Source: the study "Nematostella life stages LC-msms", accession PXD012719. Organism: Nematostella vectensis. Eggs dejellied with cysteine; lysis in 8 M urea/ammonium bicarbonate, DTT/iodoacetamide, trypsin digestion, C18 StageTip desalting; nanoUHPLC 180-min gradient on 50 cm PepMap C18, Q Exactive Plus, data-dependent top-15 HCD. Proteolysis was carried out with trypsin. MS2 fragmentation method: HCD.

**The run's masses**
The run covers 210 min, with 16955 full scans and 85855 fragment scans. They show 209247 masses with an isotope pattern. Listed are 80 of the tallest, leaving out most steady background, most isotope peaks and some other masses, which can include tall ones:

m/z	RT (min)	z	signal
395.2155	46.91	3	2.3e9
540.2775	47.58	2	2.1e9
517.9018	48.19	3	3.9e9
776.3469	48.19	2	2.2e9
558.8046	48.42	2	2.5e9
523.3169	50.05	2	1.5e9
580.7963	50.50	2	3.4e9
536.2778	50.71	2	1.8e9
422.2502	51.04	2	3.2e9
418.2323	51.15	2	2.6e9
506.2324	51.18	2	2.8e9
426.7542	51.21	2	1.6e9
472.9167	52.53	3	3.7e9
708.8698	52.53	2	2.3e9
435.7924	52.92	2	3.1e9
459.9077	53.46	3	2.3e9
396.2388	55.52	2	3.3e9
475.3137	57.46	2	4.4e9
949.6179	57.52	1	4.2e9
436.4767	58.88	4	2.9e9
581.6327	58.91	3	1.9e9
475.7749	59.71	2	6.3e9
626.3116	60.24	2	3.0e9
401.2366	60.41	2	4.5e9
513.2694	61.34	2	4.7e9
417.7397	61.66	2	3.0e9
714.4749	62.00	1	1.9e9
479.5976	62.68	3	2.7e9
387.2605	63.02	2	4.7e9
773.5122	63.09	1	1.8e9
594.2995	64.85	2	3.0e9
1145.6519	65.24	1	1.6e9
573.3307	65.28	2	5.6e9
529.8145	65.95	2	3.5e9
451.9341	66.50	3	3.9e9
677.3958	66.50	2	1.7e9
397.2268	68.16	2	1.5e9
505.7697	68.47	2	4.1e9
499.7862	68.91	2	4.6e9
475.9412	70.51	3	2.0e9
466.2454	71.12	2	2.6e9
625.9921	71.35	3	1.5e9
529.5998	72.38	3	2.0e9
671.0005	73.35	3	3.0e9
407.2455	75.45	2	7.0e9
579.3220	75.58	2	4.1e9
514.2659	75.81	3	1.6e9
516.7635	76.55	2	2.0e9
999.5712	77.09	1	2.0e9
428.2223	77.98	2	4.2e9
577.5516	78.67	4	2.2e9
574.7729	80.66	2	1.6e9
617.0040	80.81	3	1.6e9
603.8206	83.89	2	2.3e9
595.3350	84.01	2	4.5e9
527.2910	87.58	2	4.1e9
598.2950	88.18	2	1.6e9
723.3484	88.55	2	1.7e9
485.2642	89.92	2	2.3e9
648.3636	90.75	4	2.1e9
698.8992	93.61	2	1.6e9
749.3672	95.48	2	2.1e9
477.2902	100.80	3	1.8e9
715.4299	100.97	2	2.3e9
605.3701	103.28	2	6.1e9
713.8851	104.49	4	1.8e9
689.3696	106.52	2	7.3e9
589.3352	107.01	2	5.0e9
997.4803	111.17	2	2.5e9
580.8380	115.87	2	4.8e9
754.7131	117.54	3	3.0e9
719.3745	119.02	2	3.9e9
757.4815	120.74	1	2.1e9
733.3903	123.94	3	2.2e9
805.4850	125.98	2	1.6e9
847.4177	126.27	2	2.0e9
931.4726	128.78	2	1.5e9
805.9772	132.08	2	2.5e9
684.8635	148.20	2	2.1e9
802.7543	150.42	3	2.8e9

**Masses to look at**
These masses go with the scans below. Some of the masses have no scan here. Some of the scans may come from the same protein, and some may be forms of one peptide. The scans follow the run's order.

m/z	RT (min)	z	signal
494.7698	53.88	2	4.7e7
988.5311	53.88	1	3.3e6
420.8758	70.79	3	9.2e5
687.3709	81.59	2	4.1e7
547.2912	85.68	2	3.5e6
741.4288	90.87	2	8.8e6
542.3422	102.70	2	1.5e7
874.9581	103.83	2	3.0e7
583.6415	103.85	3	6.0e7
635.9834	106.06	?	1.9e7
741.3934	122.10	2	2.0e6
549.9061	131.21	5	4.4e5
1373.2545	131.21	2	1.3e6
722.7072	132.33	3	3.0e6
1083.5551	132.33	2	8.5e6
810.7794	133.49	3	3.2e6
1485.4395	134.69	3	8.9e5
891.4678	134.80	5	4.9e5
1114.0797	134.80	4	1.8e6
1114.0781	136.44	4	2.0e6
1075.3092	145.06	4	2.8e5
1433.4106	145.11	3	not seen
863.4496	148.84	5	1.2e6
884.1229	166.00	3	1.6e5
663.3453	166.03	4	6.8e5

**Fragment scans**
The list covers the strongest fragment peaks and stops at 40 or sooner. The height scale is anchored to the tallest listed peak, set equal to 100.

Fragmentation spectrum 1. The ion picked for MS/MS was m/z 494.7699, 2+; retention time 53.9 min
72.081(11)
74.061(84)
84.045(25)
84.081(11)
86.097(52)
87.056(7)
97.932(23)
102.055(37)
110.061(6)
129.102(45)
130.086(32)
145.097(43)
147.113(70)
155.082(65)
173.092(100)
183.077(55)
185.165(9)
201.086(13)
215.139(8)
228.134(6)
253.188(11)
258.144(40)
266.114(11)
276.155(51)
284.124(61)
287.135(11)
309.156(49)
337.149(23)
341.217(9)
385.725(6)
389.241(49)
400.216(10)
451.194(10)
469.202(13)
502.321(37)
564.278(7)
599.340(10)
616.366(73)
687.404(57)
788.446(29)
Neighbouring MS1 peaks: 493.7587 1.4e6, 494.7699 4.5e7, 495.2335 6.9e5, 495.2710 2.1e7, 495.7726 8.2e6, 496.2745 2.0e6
Ion assignments: imm(T) 74.06, imm(E-H2O) 84.05, imm(K-NH3) 84.08, imm(L/I) 86.10, imm(N) 87.06, a1 102.06, y1-H2O 129.10, y1-NH3 130.09, y1 147.11, a2 173.09, b2-H2O 183.08, b2 201.09, NL internal 228.13, y2-H2O 258.14, y2 276.16, b3-H2O 284.12, TAN internal 287.14, NLL internal 341.22, y7-H2O²⁺ 385.73, y3 389.24, TANL internal 400.22, b5-H2O 469.20, y4 502.32, y5-NH3 599.34, y5 616.37, y6 687.40, y7 788.45
Sequences that fit:
#1 EATANLLEK 0.99

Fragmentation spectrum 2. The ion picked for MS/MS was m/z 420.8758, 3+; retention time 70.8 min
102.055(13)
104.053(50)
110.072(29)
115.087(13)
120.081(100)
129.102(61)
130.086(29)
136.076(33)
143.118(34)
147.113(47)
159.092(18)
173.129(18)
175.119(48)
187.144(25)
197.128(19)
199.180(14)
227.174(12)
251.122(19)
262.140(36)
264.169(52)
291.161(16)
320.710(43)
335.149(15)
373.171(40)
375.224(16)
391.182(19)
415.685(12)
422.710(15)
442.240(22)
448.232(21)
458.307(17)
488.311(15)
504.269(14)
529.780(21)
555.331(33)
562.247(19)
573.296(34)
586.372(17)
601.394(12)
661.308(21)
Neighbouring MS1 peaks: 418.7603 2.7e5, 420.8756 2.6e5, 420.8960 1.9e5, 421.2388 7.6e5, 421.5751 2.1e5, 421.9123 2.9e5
Ion assignments: imm(M) 104.05, imm(F) 120.08, y1-H2O 129.10, y1-NH3 130.09, y1 147.11, a2 251.12
Sequences that fit:
#1 MFDAIM(ox)NFKK 0.55
#2 M(ox)FDAIMNFKK 0.05
#3 anything else 0.40
Too few site-determining ions to place the modification firmly.

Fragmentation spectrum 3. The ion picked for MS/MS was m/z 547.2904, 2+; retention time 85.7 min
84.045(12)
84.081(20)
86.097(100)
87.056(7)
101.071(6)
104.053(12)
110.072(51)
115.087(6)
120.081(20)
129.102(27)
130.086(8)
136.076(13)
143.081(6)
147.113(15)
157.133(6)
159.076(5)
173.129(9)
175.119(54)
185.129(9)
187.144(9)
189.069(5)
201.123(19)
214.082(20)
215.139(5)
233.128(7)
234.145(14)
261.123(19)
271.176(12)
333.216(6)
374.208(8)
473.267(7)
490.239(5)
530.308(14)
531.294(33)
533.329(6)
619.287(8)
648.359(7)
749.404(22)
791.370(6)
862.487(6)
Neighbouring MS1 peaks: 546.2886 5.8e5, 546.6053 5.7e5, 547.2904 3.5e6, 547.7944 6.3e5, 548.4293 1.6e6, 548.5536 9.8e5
Ion assignments: imm(K-NH3) 84.08, imm(L/I) 86.10, y1-H2O 129.10, y1-NH3 130.09, y1 147.11, b2-H2O 214.08, y2 234.15, y3 333.22, y9-H2O²⁺ 473.27, y5 533.33, y6 648.36, y7 749.40, y8 862.49
Sequences that fit:
#1 (carb)-STLTDSLVSK 0.85
#2 anything else 0.15

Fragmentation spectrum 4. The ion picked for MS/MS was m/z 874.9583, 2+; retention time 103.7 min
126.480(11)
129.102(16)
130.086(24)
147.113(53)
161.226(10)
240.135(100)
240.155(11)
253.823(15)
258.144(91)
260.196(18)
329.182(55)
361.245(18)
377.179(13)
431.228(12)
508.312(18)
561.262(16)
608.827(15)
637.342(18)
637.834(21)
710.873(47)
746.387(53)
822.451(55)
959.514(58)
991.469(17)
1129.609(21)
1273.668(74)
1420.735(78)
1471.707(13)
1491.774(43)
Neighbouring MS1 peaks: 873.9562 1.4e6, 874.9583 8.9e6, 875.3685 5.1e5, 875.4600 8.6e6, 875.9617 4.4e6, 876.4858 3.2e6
Ion assignments: y1-H2O 129.10, y1-NH3 130.09, y1 147.11, b3-H2O 240.14, b3 258.14, y2 260.20, b4 329.18, y3 361.25, y4 508.31, y11²⁺ 608.83, y12²⁺ 637.34, y13²⁺ 710.87, y14²⁺ 746.39, y7 822.45, y8 959.51, y10 1129.61, y12 1273.67, y13 1420.74, b15-H2O 1471.71, y14 1491.77
Sequences that fit:
#1 GTVAFGSGLHGWAFTLK 0.99

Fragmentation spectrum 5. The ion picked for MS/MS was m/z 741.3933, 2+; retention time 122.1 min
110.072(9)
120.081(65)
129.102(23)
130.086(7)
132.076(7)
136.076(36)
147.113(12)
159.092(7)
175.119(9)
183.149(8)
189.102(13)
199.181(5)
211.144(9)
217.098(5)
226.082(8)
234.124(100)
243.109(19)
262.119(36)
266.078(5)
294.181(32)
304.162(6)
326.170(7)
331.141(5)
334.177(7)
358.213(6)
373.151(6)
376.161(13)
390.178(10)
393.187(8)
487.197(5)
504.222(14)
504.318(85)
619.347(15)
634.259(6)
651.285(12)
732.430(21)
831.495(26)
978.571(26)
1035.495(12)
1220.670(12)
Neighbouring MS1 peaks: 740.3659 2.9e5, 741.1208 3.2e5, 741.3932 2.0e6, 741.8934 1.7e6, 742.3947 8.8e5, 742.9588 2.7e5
Ion assignments: imm(F) 120.08, y1-H2O 129.10, y1-NH3 130.09, y1 147.11, PI-CO internal 183.15, PI internal 211.14, a2 234.12, NQ internal 243.11, b2 262.12, y2 294.18, LDP internal 326.17, PIF internal 358.21, b3 376.16, FNQ internal 390.18, b4-NH3 487.20, b4 504.22, y4 504.32, y5 619.35, b5-NH3 634.26, b5 651.29, y6 732.43, y7 831.50, y8 978.57, y10 1220.67
Sequences that fit:
#1 (cam)-GFNQFVLDPIFK 0.65
#2 anything else 0.35

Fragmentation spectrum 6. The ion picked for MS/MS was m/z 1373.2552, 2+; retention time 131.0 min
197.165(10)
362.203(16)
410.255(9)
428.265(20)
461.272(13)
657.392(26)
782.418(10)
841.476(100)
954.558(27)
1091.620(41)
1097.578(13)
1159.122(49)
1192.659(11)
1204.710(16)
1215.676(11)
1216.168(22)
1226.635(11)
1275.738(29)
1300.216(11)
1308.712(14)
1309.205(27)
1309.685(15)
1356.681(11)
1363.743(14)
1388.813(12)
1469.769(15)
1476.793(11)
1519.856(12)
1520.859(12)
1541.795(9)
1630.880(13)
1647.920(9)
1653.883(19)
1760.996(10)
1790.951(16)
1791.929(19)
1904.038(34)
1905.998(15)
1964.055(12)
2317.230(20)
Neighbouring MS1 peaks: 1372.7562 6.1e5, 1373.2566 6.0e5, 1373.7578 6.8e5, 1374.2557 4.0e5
Ion assignments: y3 362.20, b3-H2O 410.26, b3 428.27, y4 461.27, y6 657.39, b7 782.42, y8 841.48, y9 954.56, y10 1091.62, b10 1097.58, y22²⁺ 1159.12, y11 1204.71, y23²⁺ 1215.68, y23²⁺ 13C 1216.17, y12 1275.74, y24²⁺ 1308.71, y24²⁺ 13C 1309.21, b12 1356.68, precursor-H2O²⁺ 1363.74, y13 1388.81, b13 1469.77, y14 1519.86, y14 13C 1520.86, y15-NH3 1630.88, y15 1647.92, b15 1653.88, y16 1761.00, b16 1790.95, b17 1904.04, y22 2317.23
Sequences that fit:
#1 KWLPAGEAMLQMIAIHLPSPVVSQK at M+1 0.99

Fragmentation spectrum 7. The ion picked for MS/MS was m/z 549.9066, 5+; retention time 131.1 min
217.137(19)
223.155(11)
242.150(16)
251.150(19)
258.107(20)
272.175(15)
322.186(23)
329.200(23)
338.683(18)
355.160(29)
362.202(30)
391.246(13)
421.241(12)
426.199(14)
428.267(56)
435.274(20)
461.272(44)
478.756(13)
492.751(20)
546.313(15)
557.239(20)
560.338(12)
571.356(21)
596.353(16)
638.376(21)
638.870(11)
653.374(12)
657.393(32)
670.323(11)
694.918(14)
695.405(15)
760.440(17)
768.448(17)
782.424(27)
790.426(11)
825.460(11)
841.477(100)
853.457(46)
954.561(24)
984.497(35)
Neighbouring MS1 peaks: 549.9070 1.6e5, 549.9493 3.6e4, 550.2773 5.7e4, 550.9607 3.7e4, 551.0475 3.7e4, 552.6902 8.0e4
Ion assignments: IH-CO internal 223.16, LQ internal 242.15, IH internal 251.15, AGE internal 258.11, AIH internal 322.19, y6²⁺ 329.20, PAGE internal 355.16, y3 362.20, y8²⁺ 421.24, PAGEA internal 426.20, b3 428.27, IAIH internal 435.27, y4 461.27, b9²⁺ 492.75, y10²⁺ 546.31, PAGEAM internal 557.24, y5 560.34, b5 596.35, y12²⁺ 638.38, b6 653.37, y6 657.39, b12-NH3²⁺ 670.32, y13²⁺ 694.92, y14²⁺ 760.44, b7 782.42, a8 825.46, y8 841.48, b8 853.46, y9 954.56, b9 984.50
Sequences that fit:
#1 KWLPAGEAMLQMIAIHLPSPVVSQK at M+1 0.99

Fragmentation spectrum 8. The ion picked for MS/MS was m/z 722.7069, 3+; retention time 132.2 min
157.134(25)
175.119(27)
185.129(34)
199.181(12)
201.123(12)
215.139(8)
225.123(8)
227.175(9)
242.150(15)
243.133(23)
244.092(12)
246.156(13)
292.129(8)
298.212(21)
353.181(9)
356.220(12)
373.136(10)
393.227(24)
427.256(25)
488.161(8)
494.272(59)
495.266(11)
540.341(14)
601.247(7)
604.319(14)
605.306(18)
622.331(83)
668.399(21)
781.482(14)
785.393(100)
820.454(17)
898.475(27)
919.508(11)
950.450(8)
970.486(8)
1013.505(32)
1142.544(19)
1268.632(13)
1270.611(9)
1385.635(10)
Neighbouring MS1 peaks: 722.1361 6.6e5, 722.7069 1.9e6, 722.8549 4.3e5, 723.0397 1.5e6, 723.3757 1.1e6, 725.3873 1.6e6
Ion assignments: a2 157.13, y1 175.12, b2 185.13, LL-CO internal 199.18, LE-CO internal 215.14, LE-H2O internal 225.12, LL internal 227.18, LQ internal 242.15, LE internal 243.13, DQ internal 244.09, y2 246.16, YQ internal 292.13, b3 298.21, LLE internal 356.22, DQE internal 373.14, y3 393.23, b4 427.26, DQED internal 488.16, y4 494.27, b5 540.34, y5-H2O 604.32, y5-NH3 605.31, y5 622.33, b6 668.40, b7 781.48, y6 785.39, y7 898.48, y8 1013.51, y9 1142.54, b11 1268.63, y10 1270.61, y11 1385.64
Sequences that fit:
#1 ALLELQLDQEDLYQTFAR 0.99

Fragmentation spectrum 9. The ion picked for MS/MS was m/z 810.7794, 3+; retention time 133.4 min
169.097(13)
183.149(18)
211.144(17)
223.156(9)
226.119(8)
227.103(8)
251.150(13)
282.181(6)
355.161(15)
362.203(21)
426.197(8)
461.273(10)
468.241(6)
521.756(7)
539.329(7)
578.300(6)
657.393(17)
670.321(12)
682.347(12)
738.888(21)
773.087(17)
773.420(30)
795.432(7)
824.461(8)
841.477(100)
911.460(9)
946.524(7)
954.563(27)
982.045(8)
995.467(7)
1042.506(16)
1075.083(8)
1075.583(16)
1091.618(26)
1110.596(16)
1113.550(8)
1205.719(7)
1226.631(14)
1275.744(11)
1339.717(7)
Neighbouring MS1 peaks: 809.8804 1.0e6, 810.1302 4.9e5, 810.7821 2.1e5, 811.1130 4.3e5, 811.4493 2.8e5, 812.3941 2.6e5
Ion assignments: PA internal 169.10, a2 183.15, b2 211.14, IH-CO internal 223.16, PAG internal 226.12, IH internal 251.15, b3 282.18, PAGE internal 355.16, y3 362.20, PAGEA internal 426.20, y4 461.27, b5 468.24, y6 657.39, b7 670.32, b14²⁺ 738.89, y22³⁺ 773.09, y22³⁺ 13C 773.42, b15²⁺ 795.43, y15²⁺ 824.46, y8 841.48, b9 911.46, y17²⁺ 946.52, y9 954.56, y18²⁺ 982.05, b10 1042.51, y20²⁺ 1075.08, y20²⁺ 13C 1075.58, y10 1091.62, y21²⁺ 1110.60, b12 1226.63, y12 1275.74, b13 1339.72
Sequences that fit:
#1 LPAGEAMLQMIAIHLPSPVVSQK 0.95

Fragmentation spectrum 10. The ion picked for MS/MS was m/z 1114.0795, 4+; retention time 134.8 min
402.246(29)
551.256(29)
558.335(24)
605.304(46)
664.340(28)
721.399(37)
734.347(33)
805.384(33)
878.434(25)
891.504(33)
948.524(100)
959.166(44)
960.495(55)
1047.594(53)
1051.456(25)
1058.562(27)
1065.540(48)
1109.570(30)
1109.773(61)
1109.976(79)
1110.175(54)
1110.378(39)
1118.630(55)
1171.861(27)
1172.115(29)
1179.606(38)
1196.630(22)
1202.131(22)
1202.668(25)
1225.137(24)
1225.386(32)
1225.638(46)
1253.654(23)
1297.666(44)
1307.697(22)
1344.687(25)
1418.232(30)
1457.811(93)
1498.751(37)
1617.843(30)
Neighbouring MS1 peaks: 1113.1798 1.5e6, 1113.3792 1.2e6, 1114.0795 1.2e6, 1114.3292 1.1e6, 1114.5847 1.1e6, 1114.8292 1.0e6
Ion assignments: y3 402.25, y5 558.34, y6 721.40, y8 891.50, y9 948.52, b16²⁺ 960.50, y10 1047.59, b18²⁺ 1058.56, precursor-NH3⁴⁺ 1109.57, y11 1118.63, b10 1179.61, b22²⁺ 1297.67, b11 1307.70, b24²⁺ 1418.23, y14 1457.81, y15 1617.84
Sequences that fit:
#1 RVLYAC(cam)MLTAKPC(cam)LLEPVYSVEIQC(cam)PEIAVGGIYGVLNR at M+1 0.90

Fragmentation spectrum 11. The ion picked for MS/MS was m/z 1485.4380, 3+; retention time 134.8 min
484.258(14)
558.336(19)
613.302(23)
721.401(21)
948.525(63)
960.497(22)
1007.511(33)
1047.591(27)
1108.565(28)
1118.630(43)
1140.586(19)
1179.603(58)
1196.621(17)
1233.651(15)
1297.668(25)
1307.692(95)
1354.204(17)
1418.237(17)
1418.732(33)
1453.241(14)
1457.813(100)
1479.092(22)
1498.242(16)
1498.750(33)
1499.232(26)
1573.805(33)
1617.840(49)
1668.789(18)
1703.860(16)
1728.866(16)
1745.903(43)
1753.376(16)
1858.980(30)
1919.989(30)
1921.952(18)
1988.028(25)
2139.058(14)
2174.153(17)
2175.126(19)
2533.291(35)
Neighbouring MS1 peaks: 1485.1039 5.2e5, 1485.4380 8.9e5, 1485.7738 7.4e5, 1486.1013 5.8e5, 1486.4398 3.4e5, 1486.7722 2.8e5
Ion assignments: PC(cam)LL internal 484.26, y5 558.34, PC(cam)LLE internal 613.30, y6 721.40, y9 948.53, b16²⁺ 960.50, b8 1007.51, y10 1047.59, b9 1108.57, y11 1118.63, b10 1179.60, b22²⁺ 1297.67, b11 1307.69, b23²⁺ 1354.20, b24²⁺ 1418.24, b24²⁺ 13C 1418.73, y14 1457.81, precursor-NH3³⁺ 1479.09, b25²⁺ 1498.24, b25²⁺ 13C 1498.75, y15 1617.84, y16-NH3 1728.87, y16 1745.90, y17 1858.98, b16 1919.99, y18 1988.03, y23 2533.29
Sequences that fit:
#1 RVLYAC(cam)MLTAKPC(cam)LLEPVYSVEIQC(cam)PEIAVGGIYGVLNR at M+2 0.90

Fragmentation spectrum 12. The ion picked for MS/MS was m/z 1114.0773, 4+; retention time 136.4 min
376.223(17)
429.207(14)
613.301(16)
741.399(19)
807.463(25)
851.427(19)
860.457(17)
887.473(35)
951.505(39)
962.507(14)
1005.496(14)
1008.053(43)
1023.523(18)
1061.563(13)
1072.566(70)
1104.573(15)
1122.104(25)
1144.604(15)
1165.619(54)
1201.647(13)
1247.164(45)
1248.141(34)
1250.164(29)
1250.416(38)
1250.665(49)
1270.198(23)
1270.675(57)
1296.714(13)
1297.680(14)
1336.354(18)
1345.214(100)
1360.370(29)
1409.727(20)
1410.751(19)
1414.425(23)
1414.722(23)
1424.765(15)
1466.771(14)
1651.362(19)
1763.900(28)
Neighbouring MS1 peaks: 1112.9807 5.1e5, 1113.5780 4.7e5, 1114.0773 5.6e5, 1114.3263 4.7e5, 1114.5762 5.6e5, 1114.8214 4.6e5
Ion assignments: b3 376.22, PC(cam)LLE internal 613.30, y15²⁺ 807.46, b7 851.43, y16²⁺ 887.47, y17²⁺ 951.51, b9-H2O 1005.50, y18²⁺ 1008.05, y19²⁺ 1072.57, y20²⁺ 1122.10, y21²⁺ 1165.62, y22²⁺ 1247.16, y24²⁺ 1345.21, y25²⁺ 1409.73, y29²⁺ 1651.36, b15 1763.90
Sequences that fit:
#1 VLYAC(cam)MLTAKPC(cam)LLEPVYSVEIQC(cam)PEIAVGGIYGVLNRR at M+1 0.90

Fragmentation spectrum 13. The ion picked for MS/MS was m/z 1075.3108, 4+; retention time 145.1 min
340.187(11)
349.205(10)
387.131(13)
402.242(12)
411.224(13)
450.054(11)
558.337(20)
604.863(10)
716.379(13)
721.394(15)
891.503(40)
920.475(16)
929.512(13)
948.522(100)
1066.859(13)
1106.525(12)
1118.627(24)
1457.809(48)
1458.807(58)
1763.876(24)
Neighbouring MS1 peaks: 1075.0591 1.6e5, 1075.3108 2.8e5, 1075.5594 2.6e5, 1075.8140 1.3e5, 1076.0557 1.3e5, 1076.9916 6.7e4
Ion assignments: LEP internal 340.19, C(cam)PE internal 387.13, y3 402.24, PEIA internal 411.22, y5 558.34, y6 721.39, y8 891.50, y9 948.52, y11 1118.63, y14 1457.81, y14 13C 1458.81, b15 1763.88
Sequences that fit:
#1 VLYAC(cam)MLTAKPC(cam)LLEPVYSVEIQC(cam)PEIAVGGIYGVLNR at M+2 0.60
#2 anything else 0.40

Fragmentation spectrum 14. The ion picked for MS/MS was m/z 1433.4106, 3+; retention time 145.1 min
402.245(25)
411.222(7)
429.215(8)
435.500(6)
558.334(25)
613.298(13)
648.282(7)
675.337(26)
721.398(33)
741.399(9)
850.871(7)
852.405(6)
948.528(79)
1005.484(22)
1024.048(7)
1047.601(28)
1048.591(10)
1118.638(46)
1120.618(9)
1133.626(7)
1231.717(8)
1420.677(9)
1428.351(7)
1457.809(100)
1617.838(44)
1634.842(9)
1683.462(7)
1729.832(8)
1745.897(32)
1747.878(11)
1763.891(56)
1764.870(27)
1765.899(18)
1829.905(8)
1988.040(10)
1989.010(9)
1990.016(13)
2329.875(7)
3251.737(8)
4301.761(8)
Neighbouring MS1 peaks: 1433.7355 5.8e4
Ion assignments: y3 402.25, PEIA internal 411.22, y5 558.33, PC(cam)LLE internal 613.30, PVYSVE internal 675.34, y6 721.40, y9 948.53, b9-H2O 1005.48, y10 1047.60, y11 1118.64, y12 1231.72, y14 1457.81, y15 1617.84, b14 1634.84, y16 1745.90, b15 1763.89, y18 1988.04
Sequences that fit:
#1 VLYAC(cam)MLTAKPC(cam)LLEPVYSVEIQC(cam)PEIAVGGIYGVLNR at M+2 0.90

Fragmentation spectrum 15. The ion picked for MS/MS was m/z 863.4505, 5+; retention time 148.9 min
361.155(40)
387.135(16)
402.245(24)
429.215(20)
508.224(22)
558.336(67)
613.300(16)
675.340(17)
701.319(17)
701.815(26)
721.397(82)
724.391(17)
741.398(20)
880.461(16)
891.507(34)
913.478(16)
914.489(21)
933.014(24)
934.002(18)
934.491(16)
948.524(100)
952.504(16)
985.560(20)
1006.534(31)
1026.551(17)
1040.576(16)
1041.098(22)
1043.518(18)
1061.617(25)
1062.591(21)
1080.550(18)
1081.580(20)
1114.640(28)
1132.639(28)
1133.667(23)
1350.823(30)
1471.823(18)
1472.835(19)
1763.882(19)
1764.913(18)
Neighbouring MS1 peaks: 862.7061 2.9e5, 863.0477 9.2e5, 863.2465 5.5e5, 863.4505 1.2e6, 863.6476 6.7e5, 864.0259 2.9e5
Ion assignments: C(cam)PE internal 387.14, y3 402.25, LYAC(cam) internal 508.22, y5 558.34, PC(cam)LLE internal 613.30, y6 721.40, y8 891.51, y9 948.52
Sequences that fit:
#1 VLYAC(cam)M(ox)LTAKPC(cam)LLEPVYSVEIQC(cam)PEIAVGGIYGVLNR at M+1 0.50
#2 anything else 0.50

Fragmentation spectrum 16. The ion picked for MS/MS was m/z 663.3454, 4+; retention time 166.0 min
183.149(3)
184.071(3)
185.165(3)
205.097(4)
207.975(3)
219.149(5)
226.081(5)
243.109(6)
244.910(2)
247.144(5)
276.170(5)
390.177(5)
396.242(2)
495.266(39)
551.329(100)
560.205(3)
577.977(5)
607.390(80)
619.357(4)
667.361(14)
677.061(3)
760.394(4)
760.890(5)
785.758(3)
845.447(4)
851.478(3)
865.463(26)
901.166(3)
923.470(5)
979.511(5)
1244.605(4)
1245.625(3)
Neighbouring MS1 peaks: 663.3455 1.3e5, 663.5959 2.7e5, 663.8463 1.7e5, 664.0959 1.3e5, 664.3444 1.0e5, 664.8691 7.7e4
Ion assignments: b2 205.10, y5 667.36, y12²⁺ 760.39, b13-NH3²⁺ 760.89, y7 851.48, y14²⁺ 865.46, y16²⁺ 979.51, y10 1244.61
Sequences that fit:
#1 GFNQFVLDPIFKMFDAIMNFKK 0.90

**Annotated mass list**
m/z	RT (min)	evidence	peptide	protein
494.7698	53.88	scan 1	EATANLLEK	Tr-type G domain-containing protein (A7RSB9)
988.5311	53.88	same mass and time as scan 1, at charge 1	EATANLLEK	Tr-type G domain-containing protein (A7RSB9)
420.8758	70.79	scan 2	MFDAIM(ox)NFKK (uncertain)	Tr-type G domain-containing protein (A7RSB9), if the peptide is right
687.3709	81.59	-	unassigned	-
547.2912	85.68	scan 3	(carb)-STLTDSLVSK	Tr-type G domain-containing protein (A7RSB9)
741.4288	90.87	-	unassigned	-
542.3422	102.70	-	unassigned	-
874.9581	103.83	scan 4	GTVAFGSGLHGWAFTLK	Tr-type G domain-containing protein (A7RSB9)
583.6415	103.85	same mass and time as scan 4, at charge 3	GTVAFGSGLHGWAFTLK	Tr-type G domain-containing protein (A7RSB9)
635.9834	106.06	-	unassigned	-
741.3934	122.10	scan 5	(cam)-GFNQFVLDPIFK (uncertain)	Tr-type G domain-containing protein (A7RSB9), if the peptide is right
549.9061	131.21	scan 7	KWLPAGEAMLQMIAIHLPSPVVSQK at M+1	Tr-type G domain-containing protein (A7RSB9)
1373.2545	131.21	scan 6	KWLPAGEAMLQMIAIHLPSPVVSQK at M+1	Tr-type G domain-containing protein (A7RSB9)
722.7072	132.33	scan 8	ALLELQLDQEDLYQTFAR	Tr-type G domain-containing protein (A7RSB9)
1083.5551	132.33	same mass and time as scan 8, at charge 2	ALLELQLDQEDLYQTFAR	Tr-type G domain-containing protein (A7RSB9)
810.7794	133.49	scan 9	LPAGEAMLQMIAIHLPSPVVSQK	Tr-type G domain-containing protein (A7RSB9)
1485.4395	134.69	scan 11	RVLYAC(cam)MLTAKPC(cam)LLEPVYSVEIQC(cam)PEIAVGGIYGVLNR at M+2	a variant or close relative of Tr-type G domain-containing protein (A7RSB9)
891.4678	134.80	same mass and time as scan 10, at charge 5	RVLYAC(cam)MLTAKPC(cam)LLEPVYSVEIQC(cam)PEIAVGGIYGVLNR at M+1	a variant or close relative of Tr-type G domain-containing protein (A7RSB9)
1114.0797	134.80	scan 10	RVLYAC(cam)MLTAKPC(cam)LLEPVYSVEIQC(cam)PEIAVGGIYGVLNR at M+1	a variant or close relative of Tr-type G domain-containing protein (A7RSB9)
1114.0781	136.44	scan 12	VLYAC(cam)MLTAKPC(cam)LLEPVYSVEIQC(cam)PEIAVGGIYGVLNRR at M+1	a variant or close relative of Tr-type G domain-containing protein (A7RSB9)
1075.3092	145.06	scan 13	VLYAC(cam)MLTAKPC(cam)LLEPVYSVEIQC(cam)PEIAVGGIYGVLNR at M+2 (uncertain)	a variant or close relative of Tr-type G domain-containing protein (A7RSB9), if the peptide is right
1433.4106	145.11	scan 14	VLYAC(cam)MLTAKPC(cam)LLEPVYSVEIQC(cam)PEIAVGGIYGVLNR at M+2	a variant or close relative of Tr-type G domain-containing protein (A7RSB9)
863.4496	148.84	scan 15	VLYAC(cam)M(ox)LTAKPC(cam)LLEPVYSVEIQC(cam)PEIAVGGIYGVLNR at M+1 (uncertain)	a variant or close relative of Tr-type G domain-containing protein (A7RSB9), if the peptide is right
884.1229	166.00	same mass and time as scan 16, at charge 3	GFNQFVLDPIFKMFDAIMNFKK	Tr-type G domain-containing protein (A7RSB9)
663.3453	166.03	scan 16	GFNQFVLDPIFKMFDAIMNFKK	Tr-type G domain-containing protein (A7RSB9)

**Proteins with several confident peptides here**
- Scans 1, 3, 4, 6, 7, 8, 9, 10, 11, 12, 14 and 16: 10 peptides of Tr-type G domain-containing protein (NEMVEDRAFT_v1g162182, A7RSB9) or of its close relatives. Scans 2, 5, 13 and 15 may belong here too.